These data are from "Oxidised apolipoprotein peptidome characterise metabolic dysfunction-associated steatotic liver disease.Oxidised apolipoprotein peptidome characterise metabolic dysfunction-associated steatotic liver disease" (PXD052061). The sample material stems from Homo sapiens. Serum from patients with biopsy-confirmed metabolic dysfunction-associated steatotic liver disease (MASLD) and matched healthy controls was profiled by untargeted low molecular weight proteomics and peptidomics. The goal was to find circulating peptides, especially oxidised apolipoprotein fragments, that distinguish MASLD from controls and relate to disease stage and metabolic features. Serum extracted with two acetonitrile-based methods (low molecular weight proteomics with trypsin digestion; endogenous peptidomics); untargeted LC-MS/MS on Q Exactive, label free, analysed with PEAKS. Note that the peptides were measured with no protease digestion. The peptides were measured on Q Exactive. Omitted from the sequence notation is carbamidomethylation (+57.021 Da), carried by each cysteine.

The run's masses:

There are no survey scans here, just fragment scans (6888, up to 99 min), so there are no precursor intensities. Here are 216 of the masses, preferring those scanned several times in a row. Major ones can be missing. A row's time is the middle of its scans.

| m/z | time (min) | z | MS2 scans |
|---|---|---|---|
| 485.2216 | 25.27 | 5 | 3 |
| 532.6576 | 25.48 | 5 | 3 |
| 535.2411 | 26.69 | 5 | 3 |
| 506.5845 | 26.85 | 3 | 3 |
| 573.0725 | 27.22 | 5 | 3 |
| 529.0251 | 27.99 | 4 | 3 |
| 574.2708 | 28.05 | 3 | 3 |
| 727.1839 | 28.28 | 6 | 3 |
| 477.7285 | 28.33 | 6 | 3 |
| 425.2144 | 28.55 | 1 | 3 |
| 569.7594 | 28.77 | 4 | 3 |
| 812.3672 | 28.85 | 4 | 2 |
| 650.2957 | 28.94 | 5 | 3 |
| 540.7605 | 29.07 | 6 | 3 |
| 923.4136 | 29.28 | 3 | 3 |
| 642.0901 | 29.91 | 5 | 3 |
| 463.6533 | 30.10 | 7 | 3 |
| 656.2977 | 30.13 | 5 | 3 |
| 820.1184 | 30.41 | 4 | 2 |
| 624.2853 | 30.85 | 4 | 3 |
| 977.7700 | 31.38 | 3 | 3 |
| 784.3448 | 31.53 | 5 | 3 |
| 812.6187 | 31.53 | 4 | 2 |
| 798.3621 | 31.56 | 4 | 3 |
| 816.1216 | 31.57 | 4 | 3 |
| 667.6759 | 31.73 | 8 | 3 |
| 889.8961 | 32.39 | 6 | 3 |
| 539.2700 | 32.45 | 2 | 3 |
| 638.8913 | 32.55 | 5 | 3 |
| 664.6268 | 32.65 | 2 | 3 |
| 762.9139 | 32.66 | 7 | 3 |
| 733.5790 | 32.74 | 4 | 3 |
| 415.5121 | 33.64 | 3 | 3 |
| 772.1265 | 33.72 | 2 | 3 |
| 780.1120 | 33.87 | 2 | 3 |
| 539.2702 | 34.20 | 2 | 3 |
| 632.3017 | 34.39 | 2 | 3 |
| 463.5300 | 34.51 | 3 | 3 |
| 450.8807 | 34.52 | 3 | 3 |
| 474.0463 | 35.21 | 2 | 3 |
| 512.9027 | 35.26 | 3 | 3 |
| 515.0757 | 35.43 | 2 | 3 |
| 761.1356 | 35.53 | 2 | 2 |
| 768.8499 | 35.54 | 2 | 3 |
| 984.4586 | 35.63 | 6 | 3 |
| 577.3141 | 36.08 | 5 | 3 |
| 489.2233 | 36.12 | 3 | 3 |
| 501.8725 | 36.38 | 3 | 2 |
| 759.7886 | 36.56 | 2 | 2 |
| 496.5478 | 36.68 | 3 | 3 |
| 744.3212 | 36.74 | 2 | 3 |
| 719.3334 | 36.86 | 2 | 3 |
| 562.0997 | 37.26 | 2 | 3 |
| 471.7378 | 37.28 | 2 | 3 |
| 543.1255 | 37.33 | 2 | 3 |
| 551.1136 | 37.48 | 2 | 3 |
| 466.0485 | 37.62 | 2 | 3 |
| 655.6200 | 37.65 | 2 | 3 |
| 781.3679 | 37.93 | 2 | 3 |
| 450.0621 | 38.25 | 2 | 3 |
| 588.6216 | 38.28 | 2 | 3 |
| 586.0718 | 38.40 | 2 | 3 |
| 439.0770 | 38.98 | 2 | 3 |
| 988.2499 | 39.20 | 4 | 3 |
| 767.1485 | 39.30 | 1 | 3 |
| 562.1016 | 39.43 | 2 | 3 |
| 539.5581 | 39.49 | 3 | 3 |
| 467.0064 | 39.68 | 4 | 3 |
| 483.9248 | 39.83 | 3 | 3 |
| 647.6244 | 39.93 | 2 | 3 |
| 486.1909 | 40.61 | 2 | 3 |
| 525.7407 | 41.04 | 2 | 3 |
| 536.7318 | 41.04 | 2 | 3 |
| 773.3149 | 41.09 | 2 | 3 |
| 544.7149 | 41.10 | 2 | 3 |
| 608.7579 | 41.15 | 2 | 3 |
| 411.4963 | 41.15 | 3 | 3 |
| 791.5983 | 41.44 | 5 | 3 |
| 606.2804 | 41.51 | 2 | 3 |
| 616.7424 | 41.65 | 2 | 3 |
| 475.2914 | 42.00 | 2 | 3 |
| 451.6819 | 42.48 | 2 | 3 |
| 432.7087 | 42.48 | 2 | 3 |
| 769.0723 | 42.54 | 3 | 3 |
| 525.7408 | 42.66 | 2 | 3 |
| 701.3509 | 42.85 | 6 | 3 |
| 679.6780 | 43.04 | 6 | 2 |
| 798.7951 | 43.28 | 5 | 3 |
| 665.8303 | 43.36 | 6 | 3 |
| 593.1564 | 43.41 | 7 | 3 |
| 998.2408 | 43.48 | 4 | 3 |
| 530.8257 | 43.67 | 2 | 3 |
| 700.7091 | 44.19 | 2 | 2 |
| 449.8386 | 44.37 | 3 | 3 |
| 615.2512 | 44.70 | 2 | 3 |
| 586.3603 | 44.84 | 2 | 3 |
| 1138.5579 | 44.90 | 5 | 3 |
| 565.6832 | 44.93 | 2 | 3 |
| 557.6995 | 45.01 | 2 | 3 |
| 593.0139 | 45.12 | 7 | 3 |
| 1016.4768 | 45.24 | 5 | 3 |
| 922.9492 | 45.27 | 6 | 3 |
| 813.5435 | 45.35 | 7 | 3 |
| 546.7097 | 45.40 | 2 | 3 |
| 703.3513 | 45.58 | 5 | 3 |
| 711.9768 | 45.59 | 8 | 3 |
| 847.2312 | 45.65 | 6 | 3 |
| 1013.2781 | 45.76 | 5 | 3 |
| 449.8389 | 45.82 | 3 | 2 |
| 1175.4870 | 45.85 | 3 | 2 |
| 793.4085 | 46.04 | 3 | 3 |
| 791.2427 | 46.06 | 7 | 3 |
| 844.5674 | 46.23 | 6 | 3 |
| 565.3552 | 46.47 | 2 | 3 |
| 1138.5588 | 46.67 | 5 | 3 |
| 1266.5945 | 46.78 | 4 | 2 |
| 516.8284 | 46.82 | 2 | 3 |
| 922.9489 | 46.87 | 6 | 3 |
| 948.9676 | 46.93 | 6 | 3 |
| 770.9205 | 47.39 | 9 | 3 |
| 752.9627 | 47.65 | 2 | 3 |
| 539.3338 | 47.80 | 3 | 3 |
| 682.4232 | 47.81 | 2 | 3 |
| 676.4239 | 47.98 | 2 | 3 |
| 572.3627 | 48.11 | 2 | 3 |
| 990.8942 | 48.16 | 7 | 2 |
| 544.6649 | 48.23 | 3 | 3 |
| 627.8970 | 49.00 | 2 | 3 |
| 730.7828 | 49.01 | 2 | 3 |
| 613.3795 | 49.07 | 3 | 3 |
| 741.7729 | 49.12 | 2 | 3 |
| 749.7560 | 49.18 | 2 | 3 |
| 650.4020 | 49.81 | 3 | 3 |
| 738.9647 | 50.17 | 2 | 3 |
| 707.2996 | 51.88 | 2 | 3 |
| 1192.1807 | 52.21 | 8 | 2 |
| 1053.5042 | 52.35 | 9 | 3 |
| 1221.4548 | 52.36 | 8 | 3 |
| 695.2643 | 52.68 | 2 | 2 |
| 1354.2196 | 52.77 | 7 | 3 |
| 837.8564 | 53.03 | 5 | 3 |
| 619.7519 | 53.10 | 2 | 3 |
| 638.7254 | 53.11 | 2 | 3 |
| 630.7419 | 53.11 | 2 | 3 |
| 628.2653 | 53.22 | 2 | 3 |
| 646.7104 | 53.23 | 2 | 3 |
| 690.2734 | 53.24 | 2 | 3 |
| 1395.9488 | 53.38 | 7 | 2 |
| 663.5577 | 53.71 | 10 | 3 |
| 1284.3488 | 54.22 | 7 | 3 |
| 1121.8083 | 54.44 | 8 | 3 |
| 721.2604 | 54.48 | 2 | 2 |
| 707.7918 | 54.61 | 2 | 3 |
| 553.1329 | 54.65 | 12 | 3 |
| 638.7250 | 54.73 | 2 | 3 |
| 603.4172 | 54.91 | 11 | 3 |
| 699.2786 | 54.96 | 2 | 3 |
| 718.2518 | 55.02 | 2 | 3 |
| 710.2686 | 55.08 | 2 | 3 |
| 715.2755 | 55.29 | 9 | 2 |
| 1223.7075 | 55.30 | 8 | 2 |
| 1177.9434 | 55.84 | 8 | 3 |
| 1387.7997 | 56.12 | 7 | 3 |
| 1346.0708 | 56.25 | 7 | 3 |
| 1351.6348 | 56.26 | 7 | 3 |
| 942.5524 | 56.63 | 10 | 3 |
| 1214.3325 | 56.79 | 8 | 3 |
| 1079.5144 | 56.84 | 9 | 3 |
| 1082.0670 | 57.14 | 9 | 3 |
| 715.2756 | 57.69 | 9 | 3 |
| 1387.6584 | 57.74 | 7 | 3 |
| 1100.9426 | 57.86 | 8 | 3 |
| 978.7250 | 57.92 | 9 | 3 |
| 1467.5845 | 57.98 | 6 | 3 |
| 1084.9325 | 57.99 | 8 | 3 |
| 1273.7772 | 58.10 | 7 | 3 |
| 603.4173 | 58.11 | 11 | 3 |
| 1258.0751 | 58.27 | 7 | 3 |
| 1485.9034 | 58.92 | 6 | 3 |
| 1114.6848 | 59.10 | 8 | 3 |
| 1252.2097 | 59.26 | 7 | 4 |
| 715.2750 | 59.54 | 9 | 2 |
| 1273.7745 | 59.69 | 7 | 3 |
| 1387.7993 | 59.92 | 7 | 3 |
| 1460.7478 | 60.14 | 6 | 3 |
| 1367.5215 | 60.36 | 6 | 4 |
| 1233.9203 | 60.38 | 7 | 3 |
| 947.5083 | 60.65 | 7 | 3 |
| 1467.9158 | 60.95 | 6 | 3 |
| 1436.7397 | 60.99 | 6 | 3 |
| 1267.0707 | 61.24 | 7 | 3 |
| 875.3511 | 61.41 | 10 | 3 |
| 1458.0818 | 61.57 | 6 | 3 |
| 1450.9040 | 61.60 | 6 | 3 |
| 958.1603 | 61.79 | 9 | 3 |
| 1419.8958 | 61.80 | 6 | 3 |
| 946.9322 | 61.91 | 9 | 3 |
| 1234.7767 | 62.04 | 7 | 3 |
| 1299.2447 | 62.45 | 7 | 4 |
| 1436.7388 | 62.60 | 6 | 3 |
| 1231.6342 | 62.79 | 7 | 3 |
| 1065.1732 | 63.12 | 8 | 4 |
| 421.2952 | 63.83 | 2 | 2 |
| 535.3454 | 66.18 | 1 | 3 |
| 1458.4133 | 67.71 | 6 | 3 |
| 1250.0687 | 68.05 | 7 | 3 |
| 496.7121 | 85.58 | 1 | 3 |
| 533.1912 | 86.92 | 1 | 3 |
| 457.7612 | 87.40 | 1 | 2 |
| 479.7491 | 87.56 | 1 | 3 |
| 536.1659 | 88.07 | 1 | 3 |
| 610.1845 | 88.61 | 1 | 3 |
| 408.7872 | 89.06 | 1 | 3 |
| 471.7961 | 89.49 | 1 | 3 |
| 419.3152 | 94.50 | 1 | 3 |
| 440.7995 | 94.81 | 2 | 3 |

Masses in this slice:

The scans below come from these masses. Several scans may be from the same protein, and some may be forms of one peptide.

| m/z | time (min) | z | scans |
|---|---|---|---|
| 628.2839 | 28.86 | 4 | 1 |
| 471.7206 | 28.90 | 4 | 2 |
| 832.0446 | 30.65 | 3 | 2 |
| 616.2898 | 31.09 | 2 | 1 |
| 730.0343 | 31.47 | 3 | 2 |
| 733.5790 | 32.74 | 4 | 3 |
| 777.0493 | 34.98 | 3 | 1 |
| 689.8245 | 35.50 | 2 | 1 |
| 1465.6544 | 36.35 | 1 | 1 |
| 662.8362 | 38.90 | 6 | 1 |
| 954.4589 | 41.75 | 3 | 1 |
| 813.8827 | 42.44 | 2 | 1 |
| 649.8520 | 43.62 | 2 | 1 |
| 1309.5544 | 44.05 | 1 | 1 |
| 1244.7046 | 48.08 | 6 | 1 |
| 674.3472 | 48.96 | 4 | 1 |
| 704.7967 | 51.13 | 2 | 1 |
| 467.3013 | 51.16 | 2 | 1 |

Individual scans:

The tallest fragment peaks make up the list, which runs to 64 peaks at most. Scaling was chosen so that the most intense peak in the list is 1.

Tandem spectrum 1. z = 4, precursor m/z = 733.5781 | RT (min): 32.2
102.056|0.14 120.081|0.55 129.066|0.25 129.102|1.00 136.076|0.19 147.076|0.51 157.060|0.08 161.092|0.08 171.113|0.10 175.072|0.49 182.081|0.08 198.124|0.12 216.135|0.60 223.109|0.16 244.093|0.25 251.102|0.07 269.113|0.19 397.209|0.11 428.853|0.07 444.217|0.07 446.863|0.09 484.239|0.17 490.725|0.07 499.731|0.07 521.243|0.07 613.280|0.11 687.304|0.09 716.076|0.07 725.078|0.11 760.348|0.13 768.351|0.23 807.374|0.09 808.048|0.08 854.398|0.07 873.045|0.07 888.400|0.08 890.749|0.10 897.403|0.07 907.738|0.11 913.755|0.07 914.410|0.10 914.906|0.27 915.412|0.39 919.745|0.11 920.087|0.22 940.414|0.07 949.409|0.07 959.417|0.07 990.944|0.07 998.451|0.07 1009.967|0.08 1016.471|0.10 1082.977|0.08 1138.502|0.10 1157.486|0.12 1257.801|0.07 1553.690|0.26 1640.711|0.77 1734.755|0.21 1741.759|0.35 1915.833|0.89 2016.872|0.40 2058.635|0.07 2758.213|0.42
Peak assignments: nothing assigned
Peptide: no peptide assigned

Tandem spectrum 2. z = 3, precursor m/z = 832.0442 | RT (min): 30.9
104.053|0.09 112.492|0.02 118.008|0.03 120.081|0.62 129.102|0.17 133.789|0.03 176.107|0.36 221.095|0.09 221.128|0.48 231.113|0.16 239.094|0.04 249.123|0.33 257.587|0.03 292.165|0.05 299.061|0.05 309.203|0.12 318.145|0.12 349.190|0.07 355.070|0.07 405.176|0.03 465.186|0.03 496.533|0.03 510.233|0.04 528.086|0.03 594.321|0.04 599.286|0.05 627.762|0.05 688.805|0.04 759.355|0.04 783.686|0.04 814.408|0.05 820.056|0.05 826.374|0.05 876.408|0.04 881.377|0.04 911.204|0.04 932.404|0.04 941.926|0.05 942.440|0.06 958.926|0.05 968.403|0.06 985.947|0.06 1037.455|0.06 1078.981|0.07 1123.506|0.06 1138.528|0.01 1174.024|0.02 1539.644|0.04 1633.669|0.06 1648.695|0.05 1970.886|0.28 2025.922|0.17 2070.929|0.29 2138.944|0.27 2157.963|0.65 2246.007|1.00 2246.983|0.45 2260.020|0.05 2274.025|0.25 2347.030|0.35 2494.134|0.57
Peak assignments: y2+ at 221.10; y3+ at 349.19; y5+ at 599.29; y7+ at 814.41; y16++ at 942.44; y17+ at 1970.89; y17++ at 985.95; y20+ at 2246.01; y20++ at 1123.51; y21+ at 2347.03; y21++ at 1174.02; b2+ at 249.12; b20+ at 2274.03; y12-NH3++ at 688.81; b2-H2O+ at 231.11; b3-H2O+ at 318.15; b4-H2O+ at 405.18; a2+ at 221.13; precursor-NH3+++ at 826.37; int(YK) at 292.17; immonium M at 104.05; immonium F at 120.08
Peptide: FTSSTSYNRGDSTFESKSYKMA
ID confidence: probable, 90%
Source protein: Fibrinogen alpha chain (FGA, P02671)

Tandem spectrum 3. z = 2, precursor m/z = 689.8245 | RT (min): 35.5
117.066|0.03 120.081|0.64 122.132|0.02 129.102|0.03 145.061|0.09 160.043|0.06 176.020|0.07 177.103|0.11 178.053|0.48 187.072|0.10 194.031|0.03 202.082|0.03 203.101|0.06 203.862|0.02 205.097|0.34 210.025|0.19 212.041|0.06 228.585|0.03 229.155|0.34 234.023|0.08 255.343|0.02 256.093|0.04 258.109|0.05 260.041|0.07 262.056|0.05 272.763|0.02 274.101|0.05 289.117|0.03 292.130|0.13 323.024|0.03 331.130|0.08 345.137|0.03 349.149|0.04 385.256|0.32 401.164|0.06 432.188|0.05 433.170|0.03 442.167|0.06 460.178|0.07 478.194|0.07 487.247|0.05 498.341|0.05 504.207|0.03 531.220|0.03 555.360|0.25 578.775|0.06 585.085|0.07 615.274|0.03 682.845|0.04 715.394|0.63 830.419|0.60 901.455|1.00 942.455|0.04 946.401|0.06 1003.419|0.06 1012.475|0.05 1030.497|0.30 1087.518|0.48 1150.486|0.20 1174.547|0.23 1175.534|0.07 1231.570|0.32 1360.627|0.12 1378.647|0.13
Peak assignments: y2+ at 229.16; y3+ at 385.26; y4+ at 498.34; y5+ at 555.36; y6+ at 715.39; y7+ at 830.42; y8+ at 901.46; y9+ at 1030.50; y10+ at 1087.52; y11+ at 1174.55; y12+ at 1231.57; b2+ at 205.10; b3+ at 292.13; b4+ at 349.15; b5+ at 478.19; b11+ at 1150.49; y9-H2O+ at 1012.48; y11-H2O++ at 578.78; b5-H2O+ at 460.18; b6-H2O+ at 531.22; b12-H2O++ at 615.27; a2+ at 177.10; precursor+ at 1378.65; int(GS-CO) at 117.07; int(GS) at 145.06; int(GE) at 187.07; int(GSG) at 202.08; int(SGE-H2O) at 256.09; int(GEA) at 258.11; int(SGE) at 274.10; int(CGLR) at 487.25; immonium F at 120.08
Peptide: FGSGEADCGLRPL
ID confidence: confident, 99%
Source protein: Prothrombin (F2, P00734)

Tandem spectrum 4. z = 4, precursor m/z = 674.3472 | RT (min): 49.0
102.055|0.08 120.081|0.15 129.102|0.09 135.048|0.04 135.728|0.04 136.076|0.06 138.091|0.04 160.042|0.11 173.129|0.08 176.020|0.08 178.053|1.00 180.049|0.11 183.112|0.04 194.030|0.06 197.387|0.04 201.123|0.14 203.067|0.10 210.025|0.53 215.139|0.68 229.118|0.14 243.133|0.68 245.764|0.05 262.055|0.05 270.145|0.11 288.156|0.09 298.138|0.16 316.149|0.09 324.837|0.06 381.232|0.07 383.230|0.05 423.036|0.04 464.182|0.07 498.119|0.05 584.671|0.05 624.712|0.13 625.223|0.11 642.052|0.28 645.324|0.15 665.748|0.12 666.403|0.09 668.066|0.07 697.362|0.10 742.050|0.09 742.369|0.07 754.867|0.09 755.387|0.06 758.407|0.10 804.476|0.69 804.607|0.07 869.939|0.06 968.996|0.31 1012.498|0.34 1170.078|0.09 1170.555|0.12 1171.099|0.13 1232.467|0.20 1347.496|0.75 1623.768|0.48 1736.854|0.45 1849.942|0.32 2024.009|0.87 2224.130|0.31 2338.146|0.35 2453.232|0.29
Peak assignments: y7+ at 804.48; y12++ at 697.36; y13++ at 754.87; y14+ at 1623.77; y15+ at 1736.85; y16+ at 1849.94; y17++ at 969.00; y18+ at 2024.01; y18++ at 1012.50; y20+ at 2224.13; y20+++ at 742.05; y21++ at 1170.08; b2+ at 243.13; b7+ at 758.41; a2+ at 215.14; int(SL-CO) at 173.13; int(SL-H2O) at 183.11; int(SL) at 201.12; int(DS) at 203.07; int(ID) at 229.12; int(SLS-H2O) at 270.15; int(SLS) at 288.16; int(IDS-H2O) at 298.14; int(IDS) at 316.15; immonium E at 102.06; immonium F at 120.08
Peptide: LEIDSLSSLLDDMTKNDPFKARVS
ID confidence: probable, 90%
Source protein: Zyxin (ZYX, Q15942)

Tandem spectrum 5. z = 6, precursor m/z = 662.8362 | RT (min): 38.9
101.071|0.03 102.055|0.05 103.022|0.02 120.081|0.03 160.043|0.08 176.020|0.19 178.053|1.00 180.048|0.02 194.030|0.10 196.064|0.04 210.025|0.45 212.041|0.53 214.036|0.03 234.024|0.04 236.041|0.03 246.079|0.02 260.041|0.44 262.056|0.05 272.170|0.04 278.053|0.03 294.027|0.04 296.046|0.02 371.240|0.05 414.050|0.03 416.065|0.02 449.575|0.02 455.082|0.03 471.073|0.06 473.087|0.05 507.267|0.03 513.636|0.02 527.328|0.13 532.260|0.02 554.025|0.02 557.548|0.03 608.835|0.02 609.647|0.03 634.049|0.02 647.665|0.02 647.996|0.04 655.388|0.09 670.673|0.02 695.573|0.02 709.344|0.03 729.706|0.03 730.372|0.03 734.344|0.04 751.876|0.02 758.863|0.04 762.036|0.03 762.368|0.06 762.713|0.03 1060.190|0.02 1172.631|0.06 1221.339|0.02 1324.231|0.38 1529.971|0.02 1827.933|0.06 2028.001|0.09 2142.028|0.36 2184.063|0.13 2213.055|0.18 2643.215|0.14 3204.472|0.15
Peak assignments: nothing assigned
Peptide: unidentified

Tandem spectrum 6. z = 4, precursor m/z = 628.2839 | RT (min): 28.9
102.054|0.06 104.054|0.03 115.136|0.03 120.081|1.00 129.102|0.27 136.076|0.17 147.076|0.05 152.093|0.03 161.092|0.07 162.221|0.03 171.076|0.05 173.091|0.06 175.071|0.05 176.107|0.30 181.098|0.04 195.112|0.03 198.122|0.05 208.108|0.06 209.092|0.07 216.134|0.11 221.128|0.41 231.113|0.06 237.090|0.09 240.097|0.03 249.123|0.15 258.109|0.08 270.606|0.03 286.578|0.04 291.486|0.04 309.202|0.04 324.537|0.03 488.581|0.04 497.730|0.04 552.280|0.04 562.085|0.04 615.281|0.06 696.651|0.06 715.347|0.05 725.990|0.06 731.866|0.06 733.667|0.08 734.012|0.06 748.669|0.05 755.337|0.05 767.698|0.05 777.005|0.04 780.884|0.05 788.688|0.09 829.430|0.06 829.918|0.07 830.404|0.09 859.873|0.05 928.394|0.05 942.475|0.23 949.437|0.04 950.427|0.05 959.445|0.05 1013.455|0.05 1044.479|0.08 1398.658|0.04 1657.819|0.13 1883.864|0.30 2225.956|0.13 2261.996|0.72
Compared with scan 2, the neutral mass is about 16.00 Da heavier. Shared peaks include scan 2's b2+. Shifted by that mass, divided by the ion's charge: that scan's y2+ to 237.09, y5+ to 615.28, y7+ to 830.40, y16++ to 950.43, y20+ to 2262.00.
Peak assignments: y2+ at 237.09; y5+ at 615.28; y7+ at 830.40; y8+ at 959.45; y16++ at 950.43; y18+++ at 696.65; y20+ at 2262.00; b2+ at 249.12; b9+ at 1044.48; y2-CH4SO+ at 173.09; b2-H2O+ at 231.11; a2+ at 221.13; int(SS-CO) at 147.08; int(SS) at 175.07; int(SK-H2O) at 198.12; int(SK) at 216.13; immonium E at 102.05; immonium M at 104.05; immonium F at 120.08; immonium Y at 136.08
Peptide: FTSSTSYNRGDSTFESKSYKM(ox)A
ID confidence: probable, 90%
Source protein: Fibrinogen alpha chain (FGA, P02671)

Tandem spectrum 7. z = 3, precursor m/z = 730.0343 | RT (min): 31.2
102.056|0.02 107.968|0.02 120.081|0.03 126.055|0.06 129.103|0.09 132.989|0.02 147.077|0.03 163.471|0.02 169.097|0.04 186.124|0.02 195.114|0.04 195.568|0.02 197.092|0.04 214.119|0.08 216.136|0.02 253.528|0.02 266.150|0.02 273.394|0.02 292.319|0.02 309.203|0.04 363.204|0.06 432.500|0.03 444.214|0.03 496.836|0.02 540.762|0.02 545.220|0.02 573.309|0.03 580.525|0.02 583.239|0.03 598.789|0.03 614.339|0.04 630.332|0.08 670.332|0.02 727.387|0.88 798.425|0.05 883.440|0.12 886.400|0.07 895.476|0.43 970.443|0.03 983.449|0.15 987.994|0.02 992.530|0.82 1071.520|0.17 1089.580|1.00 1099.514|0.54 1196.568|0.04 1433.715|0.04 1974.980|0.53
Peak assignments: y1+ at 147.08; y5+ at 573.31; y6+ at 630.33; y7+ at 727.39; y8+ at 798.43; y9+ at 895.48; y10+ at 992.53; y11+ at 1089.58; y19+ at 1974.98; y19++ at 987.99; b2+ at 214.12; b5+ at 614.34; b8+ at 883.44; b10+ at 1099.51; b11+ at 1196.57; b11++ at 598.79; b2-NH3+ at 197.09; a2+ at 186.12; a10+ at 1071.52; int(PA) at 169.10; int(PP) at 195.11; int(PPA) at 266.15; int(PPPA) at 363.20; int(PGDSEP) at 583.24; int(PFRPGD) at 670.33; immonium E at 102.06; immonium F at 120.08
Peptide: VNPFRPGDSEPPPAPGAQRAQ
ID confidence: confident, 99%
Source protein: Zyxin (ZYX, Q15942)

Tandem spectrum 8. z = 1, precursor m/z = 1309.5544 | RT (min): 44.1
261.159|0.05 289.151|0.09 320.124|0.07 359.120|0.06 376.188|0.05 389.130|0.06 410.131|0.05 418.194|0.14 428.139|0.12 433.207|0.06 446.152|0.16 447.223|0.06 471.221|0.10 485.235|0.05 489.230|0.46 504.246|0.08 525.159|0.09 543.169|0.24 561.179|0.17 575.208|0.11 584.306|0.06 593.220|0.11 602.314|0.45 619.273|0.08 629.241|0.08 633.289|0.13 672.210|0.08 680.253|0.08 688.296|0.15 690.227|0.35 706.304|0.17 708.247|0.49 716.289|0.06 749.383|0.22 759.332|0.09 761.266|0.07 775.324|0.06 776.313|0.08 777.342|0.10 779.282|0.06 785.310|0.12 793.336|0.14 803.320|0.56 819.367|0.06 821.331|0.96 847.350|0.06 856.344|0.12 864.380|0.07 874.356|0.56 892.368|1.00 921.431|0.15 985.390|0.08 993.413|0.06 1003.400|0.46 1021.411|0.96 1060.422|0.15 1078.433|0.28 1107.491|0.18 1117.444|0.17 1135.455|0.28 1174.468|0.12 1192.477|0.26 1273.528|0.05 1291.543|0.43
Peak assignments: y4+ at 289.15; y5+ at 418.19; y6+ at 489.23; y7+ at 602.31; y8+ at 749.38; y10+ at 921.43; y12+ at 1107.49; b4+ at 389.13; b5+ at 446.15; b6+ at 561.18; b7+ at 708.25; b8+ at 821.33; b9+ at 892.37; b10+ at 1021.41; b11+ at 1078.43; b12+ at 1135.46; b13+ at 1192.48; y7-H2O+ at 584.31; b8-H2O+ at 803.32; b9-H2O+ at 874.36; b10-H2O+ at 1003.40; b11-H2O+ at 1060.42; b12-H2O+ at 1117.44; b13-H2O+ at 1174.47; a7+ at 680.25; a8+ at 793.34; a10+ at 993.41; precursor-H2O+ at 1291.54; int(FL) at 261.16; int(GDF) at 320.12; int(GEGD) at 359.12; int(DFL) at 376.19; int(GDFL) at 433.21; int(DFLA) at 447.22
Peptide: DSGEGDFLAEGGGV
ID confidence: confident, 99%
Source protein: Fibrinogen alpha chain (FGA, P02671)

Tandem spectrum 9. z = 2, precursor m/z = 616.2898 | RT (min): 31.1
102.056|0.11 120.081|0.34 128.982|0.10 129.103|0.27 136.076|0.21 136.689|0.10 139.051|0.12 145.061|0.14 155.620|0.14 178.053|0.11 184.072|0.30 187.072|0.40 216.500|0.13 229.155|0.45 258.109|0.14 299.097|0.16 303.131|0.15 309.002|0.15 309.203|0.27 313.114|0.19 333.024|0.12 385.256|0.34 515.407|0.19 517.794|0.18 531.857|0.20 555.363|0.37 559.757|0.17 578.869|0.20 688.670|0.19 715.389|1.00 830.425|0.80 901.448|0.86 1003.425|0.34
Compared with scan 3, this peptide measures about 147.07 Da lighter. Shared peaks include that scan's y2+, y3+, y5+, y6+, y7+ and y8+. Moved by the same mass: scan 3's b3+ to 145.06 (b2+ here), b11+ to 1003.43 (b10+ here).
Peak assignments: y2+ at 229.16; y3+ at 385.26; y5+ at 555.36; y6+ at 715.39; y7+ at 830.43; y8+ at 901.45; b2+ at 145.06; b10+ at 1003.43; b3-H2O+ at 184.07; b4-H2O+ at 313.11; int(GE) at 187.07; int(GEA) at 258.11; immonium E at 102.06
Peptide: GSGEADCGLRPL
ID confidence: confident, 99%
Source protein: Prothrombin (F2, P00734)

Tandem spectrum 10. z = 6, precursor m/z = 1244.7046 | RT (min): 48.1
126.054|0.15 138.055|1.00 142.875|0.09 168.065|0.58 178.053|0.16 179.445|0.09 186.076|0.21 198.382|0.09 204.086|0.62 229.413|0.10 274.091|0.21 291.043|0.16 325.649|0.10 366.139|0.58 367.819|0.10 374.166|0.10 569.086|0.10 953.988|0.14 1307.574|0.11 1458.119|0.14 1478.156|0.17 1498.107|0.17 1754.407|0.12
Peak assignments: nothing assigned
Peptide: no confident match

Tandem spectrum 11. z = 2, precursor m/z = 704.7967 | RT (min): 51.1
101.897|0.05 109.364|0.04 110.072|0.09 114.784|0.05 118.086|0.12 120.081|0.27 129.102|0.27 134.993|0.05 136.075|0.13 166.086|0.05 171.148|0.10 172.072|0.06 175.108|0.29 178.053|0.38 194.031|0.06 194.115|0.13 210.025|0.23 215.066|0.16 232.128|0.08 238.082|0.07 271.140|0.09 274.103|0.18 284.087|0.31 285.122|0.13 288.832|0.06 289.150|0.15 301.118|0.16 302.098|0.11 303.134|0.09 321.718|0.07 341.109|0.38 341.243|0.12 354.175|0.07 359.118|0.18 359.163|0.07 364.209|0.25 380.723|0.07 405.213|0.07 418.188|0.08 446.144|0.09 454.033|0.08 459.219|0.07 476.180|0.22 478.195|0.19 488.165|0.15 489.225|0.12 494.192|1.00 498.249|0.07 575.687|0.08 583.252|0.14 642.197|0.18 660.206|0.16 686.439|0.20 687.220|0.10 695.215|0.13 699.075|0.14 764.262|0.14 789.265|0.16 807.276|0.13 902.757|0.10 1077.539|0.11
Peak assignments: y1+ at 118.09; y2+ at 175.11; y3+ at 289.15; y4+ at 418.19; y5+ at 489.23; b7+ at 764.26; y3-H2O+ at 271.14
Peptide: GCSWESGRAENGV
ID confidence: possible, 45%
Could also be: PWGDCSRTCGGGV [unlikely, 5%]
Another sequence also explains some of the peaks.
Source protein: tRNA-splicing endonuclease subunit Sen54 (TSEN54, Q7Z6J9), if the peptide is right

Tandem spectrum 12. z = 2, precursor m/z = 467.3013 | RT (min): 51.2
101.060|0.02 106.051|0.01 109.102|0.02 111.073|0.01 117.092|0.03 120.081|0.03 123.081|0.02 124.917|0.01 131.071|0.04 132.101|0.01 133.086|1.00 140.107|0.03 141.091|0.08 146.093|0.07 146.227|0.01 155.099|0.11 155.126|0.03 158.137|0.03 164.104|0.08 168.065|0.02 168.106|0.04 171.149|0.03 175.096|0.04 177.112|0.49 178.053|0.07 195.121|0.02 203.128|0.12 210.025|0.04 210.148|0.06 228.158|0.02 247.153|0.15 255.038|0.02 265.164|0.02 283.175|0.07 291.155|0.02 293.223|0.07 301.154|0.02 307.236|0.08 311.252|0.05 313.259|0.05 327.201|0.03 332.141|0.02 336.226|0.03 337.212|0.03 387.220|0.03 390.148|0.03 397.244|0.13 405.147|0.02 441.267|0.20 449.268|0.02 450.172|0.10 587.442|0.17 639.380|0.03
Peak assignments: nothing assigned
Peptide: no reliable match

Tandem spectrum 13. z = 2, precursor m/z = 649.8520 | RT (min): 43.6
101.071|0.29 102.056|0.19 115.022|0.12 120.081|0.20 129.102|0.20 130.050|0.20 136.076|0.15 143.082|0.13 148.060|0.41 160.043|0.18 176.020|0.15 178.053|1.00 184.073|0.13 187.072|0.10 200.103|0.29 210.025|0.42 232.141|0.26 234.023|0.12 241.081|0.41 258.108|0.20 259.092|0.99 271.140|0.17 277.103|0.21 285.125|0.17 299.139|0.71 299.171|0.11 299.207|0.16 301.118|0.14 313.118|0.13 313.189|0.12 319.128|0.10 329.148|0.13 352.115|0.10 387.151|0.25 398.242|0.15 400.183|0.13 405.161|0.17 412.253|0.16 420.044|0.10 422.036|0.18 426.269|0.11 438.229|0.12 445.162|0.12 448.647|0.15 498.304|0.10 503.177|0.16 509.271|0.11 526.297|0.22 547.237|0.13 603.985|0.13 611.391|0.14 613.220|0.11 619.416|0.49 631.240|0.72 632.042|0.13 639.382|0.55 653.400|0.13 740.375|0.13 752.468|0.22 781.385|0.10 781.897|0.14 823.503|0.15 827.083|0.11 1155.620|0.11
Peak assignments: y1+ at 148.06; y2+ at 277.10; y3+ at 405.16; y5+ at 547.24; b5+ at 398.24; b6+ at 526.30; b7+ at 639.38; b8+ at 752.47; b9+ at 823.50; y1-H2O+ at 130.05; y2-H2O+ at 259.09; y3-H2O+ at 387.15; b6-NH3+ at 509.27; a2+ at 129.10; a6+ at 498.30; a7+ at 611.39; int(AAQ) at 271.14; int(GGIA) at 299.17; int(IAQ) at 313.19; int(AQE) at 329.15; int(AAQE) at 400.18; int(IAQI) at 426.27; immonium Q at 101.07; immonium E at 102.06
Peptide: VGGIAQIIAAQEE
ID confidence: confident, 99%
Source protein: Talin-1 (TLN1, Q9Y490) (or a close relative)

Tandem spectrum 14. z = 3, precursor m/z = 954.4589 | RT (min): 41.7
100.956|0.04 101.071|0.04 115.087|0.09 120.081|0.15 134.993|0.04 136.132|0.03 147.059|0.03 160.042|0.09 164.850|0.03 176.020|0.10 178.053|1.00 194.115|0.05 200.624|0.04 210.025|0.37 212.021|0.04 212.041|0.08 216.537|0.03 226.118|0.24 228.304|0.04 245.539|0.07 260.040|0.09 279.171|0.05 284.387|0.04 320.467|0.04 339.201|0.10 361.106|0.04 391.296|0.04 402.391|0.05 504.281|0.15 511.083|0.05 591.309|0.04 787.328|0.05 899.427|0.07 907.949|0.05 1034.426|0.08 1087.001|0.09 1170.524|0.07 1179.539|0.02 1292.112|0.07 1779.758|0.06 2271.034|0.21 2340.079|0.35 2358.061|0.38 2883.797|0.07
Peak assignments: y2+ at 279.17; y4+ at 504.28; y5+ at 591.31; b8+ at 899.43; b19+ at 2271.03; b20+ at 2358.06; b20++ at 1179.54; b22++ at 1292.11; b20-H2O+ at 2340.08; b20-H2O++ at 1170.52; int(PQL) at 339.20; immonium Q at 101.07; immonium F at 120.08
Peptide: SSPQRDDLKLLCEQNEEEVSPQLF
ID confidence: possible, 60%
Source protein: Kinesin-like protein KIF2A (KIF2A, O00139), if the peptide is right

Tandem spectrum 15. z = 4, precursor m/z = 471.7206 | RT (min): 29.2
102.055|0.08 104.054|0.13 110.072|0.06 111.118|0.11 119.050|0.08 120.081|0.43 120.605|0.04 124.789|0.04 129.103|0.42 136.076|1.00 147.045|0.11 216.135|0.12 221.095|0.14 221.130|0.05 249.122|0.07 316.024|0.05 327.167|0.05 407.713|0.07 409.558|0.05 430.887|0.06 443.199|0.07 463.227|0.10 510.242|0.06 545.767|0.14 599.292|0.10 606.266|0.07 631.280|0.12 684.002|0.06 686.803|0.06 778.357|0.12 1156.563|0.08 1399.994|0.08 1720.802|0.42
Peak assignments: y2+ at 221.10; y5+ at 599.29; y7++ at 407.71; y9++ at 545.77; y15+ at 1720.80; b5+ at 606.27; b12++ at 686.80; y8-H2O++ at 463.23; int(SK) at 216.14; int(TF-CO) at 221.13; int(TF) at 249.12; int(NRGD) at 443.20; int(SYKM) at 510.24; immonium E at 102.06; immonium M at 104.05; immonium F at 120.08; immonium Y at 136.08
Peptide: YNRGDSTFESKSYKMA
ID confidence: probable, 90%
Source protein: Fibrinogen alpha chain (FGA, P02671)

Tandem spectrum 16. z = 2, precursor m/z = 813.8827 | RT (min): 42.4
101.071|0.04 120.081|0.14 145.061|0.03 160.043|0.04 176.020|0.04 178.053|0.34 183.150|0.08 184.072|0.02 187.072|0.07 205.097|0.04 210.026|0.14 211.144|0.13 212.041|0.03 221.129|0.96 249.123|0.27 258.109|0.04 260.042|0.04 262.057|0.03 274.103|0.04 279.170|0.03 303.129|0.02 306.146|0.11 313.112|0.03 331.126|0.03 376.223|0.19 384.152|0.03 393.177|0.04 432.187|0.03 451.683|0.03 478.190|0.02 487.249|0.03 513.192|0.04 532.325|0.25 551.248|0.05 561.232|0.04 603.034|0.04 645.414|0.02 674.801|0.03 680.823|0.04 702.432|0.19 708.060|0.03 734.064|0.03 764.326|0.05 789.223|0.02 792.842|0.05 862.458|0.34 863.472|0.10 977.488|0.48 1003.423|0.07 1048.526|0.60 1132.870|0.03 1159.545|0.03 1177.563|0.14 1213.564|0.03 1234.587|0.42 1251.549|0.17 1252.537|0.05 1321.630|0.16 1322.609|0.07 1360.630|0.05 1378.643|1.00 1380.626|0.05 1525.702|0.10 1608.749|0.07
Peak assignments: y2+ at 279.17; y3+ at 376.22; y4+ at 532.33; y5+ at 645.41; y6+ at 702.43; y7+ at 862.46; y8+ at 977.49; y9+ at 1048.53; y10+ at 1177.56; y11+ at 1234.59; y12+ at 1321.63; y13+ at 1378.64; y14+ at 1525.70; b2+ at 249.12; b3+ at 306.15; b4+ at 393.18; b12+ at 1251.55; b13++ at 674.80; y10-H2O+ at 1159.55; y13-H2O+ at 1360.63; y13-H2O++ at 680.82; b5-H2O+ at 432.19; b6-H2O+ at 561.23; a2+ at 221.13; int(GS) at 145.06; int(PL-CO) at 183.15; int(GE) at 187.07; int(FG) at 205.10; int(PL) at 211.14; int(GEA) at 258.11; int(SGE) at 274.10; int(GSGE) at 331.13; immonium F at 120.08
Peptide: TFGSGEADCGLRPLF
ID confidence: confident, 99%
Source protein: Prothrombin (F2, P00734)

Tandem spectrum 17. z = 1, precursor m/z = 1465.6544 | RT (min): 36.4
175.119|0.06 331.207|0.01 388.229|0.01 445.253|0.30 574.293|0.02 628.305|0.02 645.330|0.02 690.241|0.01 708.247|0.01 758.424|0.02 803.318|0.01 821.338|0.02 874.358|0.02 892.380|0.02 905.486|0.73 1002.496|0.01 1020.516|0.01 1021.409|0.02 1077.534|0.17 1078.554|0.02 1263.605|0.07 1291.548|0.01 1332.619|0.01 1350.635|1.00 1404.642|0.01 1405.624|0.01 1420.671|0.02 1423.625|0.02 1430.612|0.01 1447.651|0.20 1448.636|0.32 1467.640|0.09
Against scan 8, the neutral mass is about 156.10 Da heavier. Recurring here: scan 8's b7+, b8+, b9+ and b10+. Shifted by that mass: that scan's b12+ to 1291.55 (b14+ here), y4+ to 445.25 (y5+ here), y5+ to 574.29 (y6+ here), y6+ to 645.33 (y7+ here), y7+ to 758.42 (y8+ here).
Peak assignments: y1+ at 175.12; y3+ at 331.21; y4+ at 388.23; y5+ at 445.25; y6+ at 574.29; y7+ at 645.33; y8+ at 758.42; y9+ at 905.49; y10+ at 1020.52; y11+ at 1077.53; y13+ at 1263.61; y14+ at 1350.64; b7+ at 708.25; b8+ at 821.34; b9+ at 892.38; b10+ at 1021.41; b14+ at 1291.55; y7-NH3+ at 628.31; y10-H2O+ at 1002.50; y14-H2O+ at 1332.62; b7-H2O+ at 690.24; b8-H2O+ at 803.32; b9-H2O+ at 874.36; precursor-H2O+ at 1447.65; precursor-NH3+ at 1448.64
Peptide: DSGEGDFLAEGGGVR
ID confidence: confident, 99%
Source protein: Fibrinogen alpha chain (FGA, P02671)

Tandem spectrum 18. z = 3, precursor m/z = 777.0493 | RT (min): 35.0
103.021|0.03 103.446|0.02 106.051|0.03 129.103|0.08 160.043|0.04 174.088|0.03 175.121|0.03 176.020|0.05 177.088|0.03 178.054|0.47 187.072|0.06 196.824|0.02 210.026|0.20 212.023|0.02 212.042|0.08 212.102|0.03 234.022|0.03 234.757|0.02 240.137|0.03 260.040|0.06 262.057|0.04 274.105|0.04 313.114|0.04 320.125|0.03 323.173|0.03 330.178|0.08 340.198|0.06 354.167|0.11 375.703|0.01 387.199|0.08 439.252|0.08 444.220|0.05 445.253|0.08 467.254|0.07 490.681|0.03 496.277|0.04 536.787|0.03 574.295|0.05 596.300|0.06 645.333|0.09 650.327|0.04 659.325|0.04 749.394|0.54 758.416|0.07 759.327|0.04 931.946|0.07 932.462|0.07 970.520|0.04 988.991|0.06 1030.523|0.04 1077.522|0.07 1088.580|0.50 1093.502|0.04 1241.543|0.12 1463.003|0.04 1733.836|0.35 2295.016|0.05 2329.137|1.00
Peak assignments: y7+ at 749.39; y8++ at 439.25; y9++ at 496.28; y10+ at 1088.58; y16+ at 1733.84; y17++ at 931.95; b3+ at 354.17; b4+ at 467.25; b5+ at 596.30; b11+ at 1241.54; precursor+ at 2329.14; int(PNK) at 340.20
Peptide: (pyro)-QEILESEEKGDPNKPSGFRSV
ID confidence: probable, 90%
Source protein: PDZ and LIM domain protein 1 (PDLIM1, O00151)

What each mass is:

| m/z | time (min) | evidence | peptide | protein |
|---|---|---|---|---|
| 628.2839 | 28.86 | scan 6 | FTSSTSYNRGDSTFESKSYKM(ox)A | FGA |
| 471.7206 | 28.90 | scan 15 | YNRGDSTFESKSYKMA | FGA |
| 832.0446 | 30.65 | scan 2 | FTSSTSYNRGDSTFESKSYKMA | FGA |
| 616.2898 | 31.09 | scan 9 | GSGEADCGLRPL | F2 |
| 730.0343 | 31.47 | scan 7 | VNPFRPGDSEPPPAPGAQRAQ | ZYX |
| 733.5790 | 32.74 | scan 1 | unknown | - |
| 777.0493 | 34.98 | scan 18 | (pyro)-QEILESEEKGDPNKPSGFRSV | PDLIM1 |
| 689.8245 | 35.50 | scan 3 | FGSGEADCGLRPL | F2 |
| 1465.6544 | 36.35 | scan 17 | DSGEGDFLAEGGGVR | FGA |
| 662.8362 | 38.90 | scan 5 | unknown | - |
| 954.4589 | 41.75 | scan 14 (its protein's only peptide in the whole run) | SSPQRDDLKLLCEQNEEEVSPQLF (uncertain) | KIF2A, if the peptide is right (rests on one peptide) |
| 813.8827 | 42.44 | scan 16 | TFGSGEADCGLRPLF | F2 |
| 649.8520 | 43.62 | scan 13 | VGGIAQIIAAQEE | TLN1 (or a close relative) |
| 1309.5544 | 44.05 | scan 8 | DSGEGDFLAEGGGV | FGA |
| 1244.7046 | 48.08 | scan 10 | unknown | - |
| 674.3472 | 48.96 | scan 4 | LEIDSLSSLLDDMTKNDPFKARVS | ZYX |
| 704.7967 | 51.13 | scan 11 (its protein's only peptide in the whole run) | GCSWESGRAENGV (only a guess) | TSEN54, if the peptide is right (rests on one peptide) |
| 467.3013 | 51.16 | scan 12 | unknown | - |

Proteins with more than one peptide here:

- Scans 2, 6, 8, 15 and 17: 4 peptides of Fibrinogen alpha chain (FGA, P02671). These scans cover residues 21-35 and 583-604 of its 866 residues.
- Scans 3, 9 and 16: 3 peptides of Prothrombin (F2, P00734). These scans cover residues 328-342 of its 622 residues.
- Scans 4 and 7: 2 peptides of Zyxin (ZYX, Q15942). These scans cover residues 36-56 and 146-169 of its 572 residues.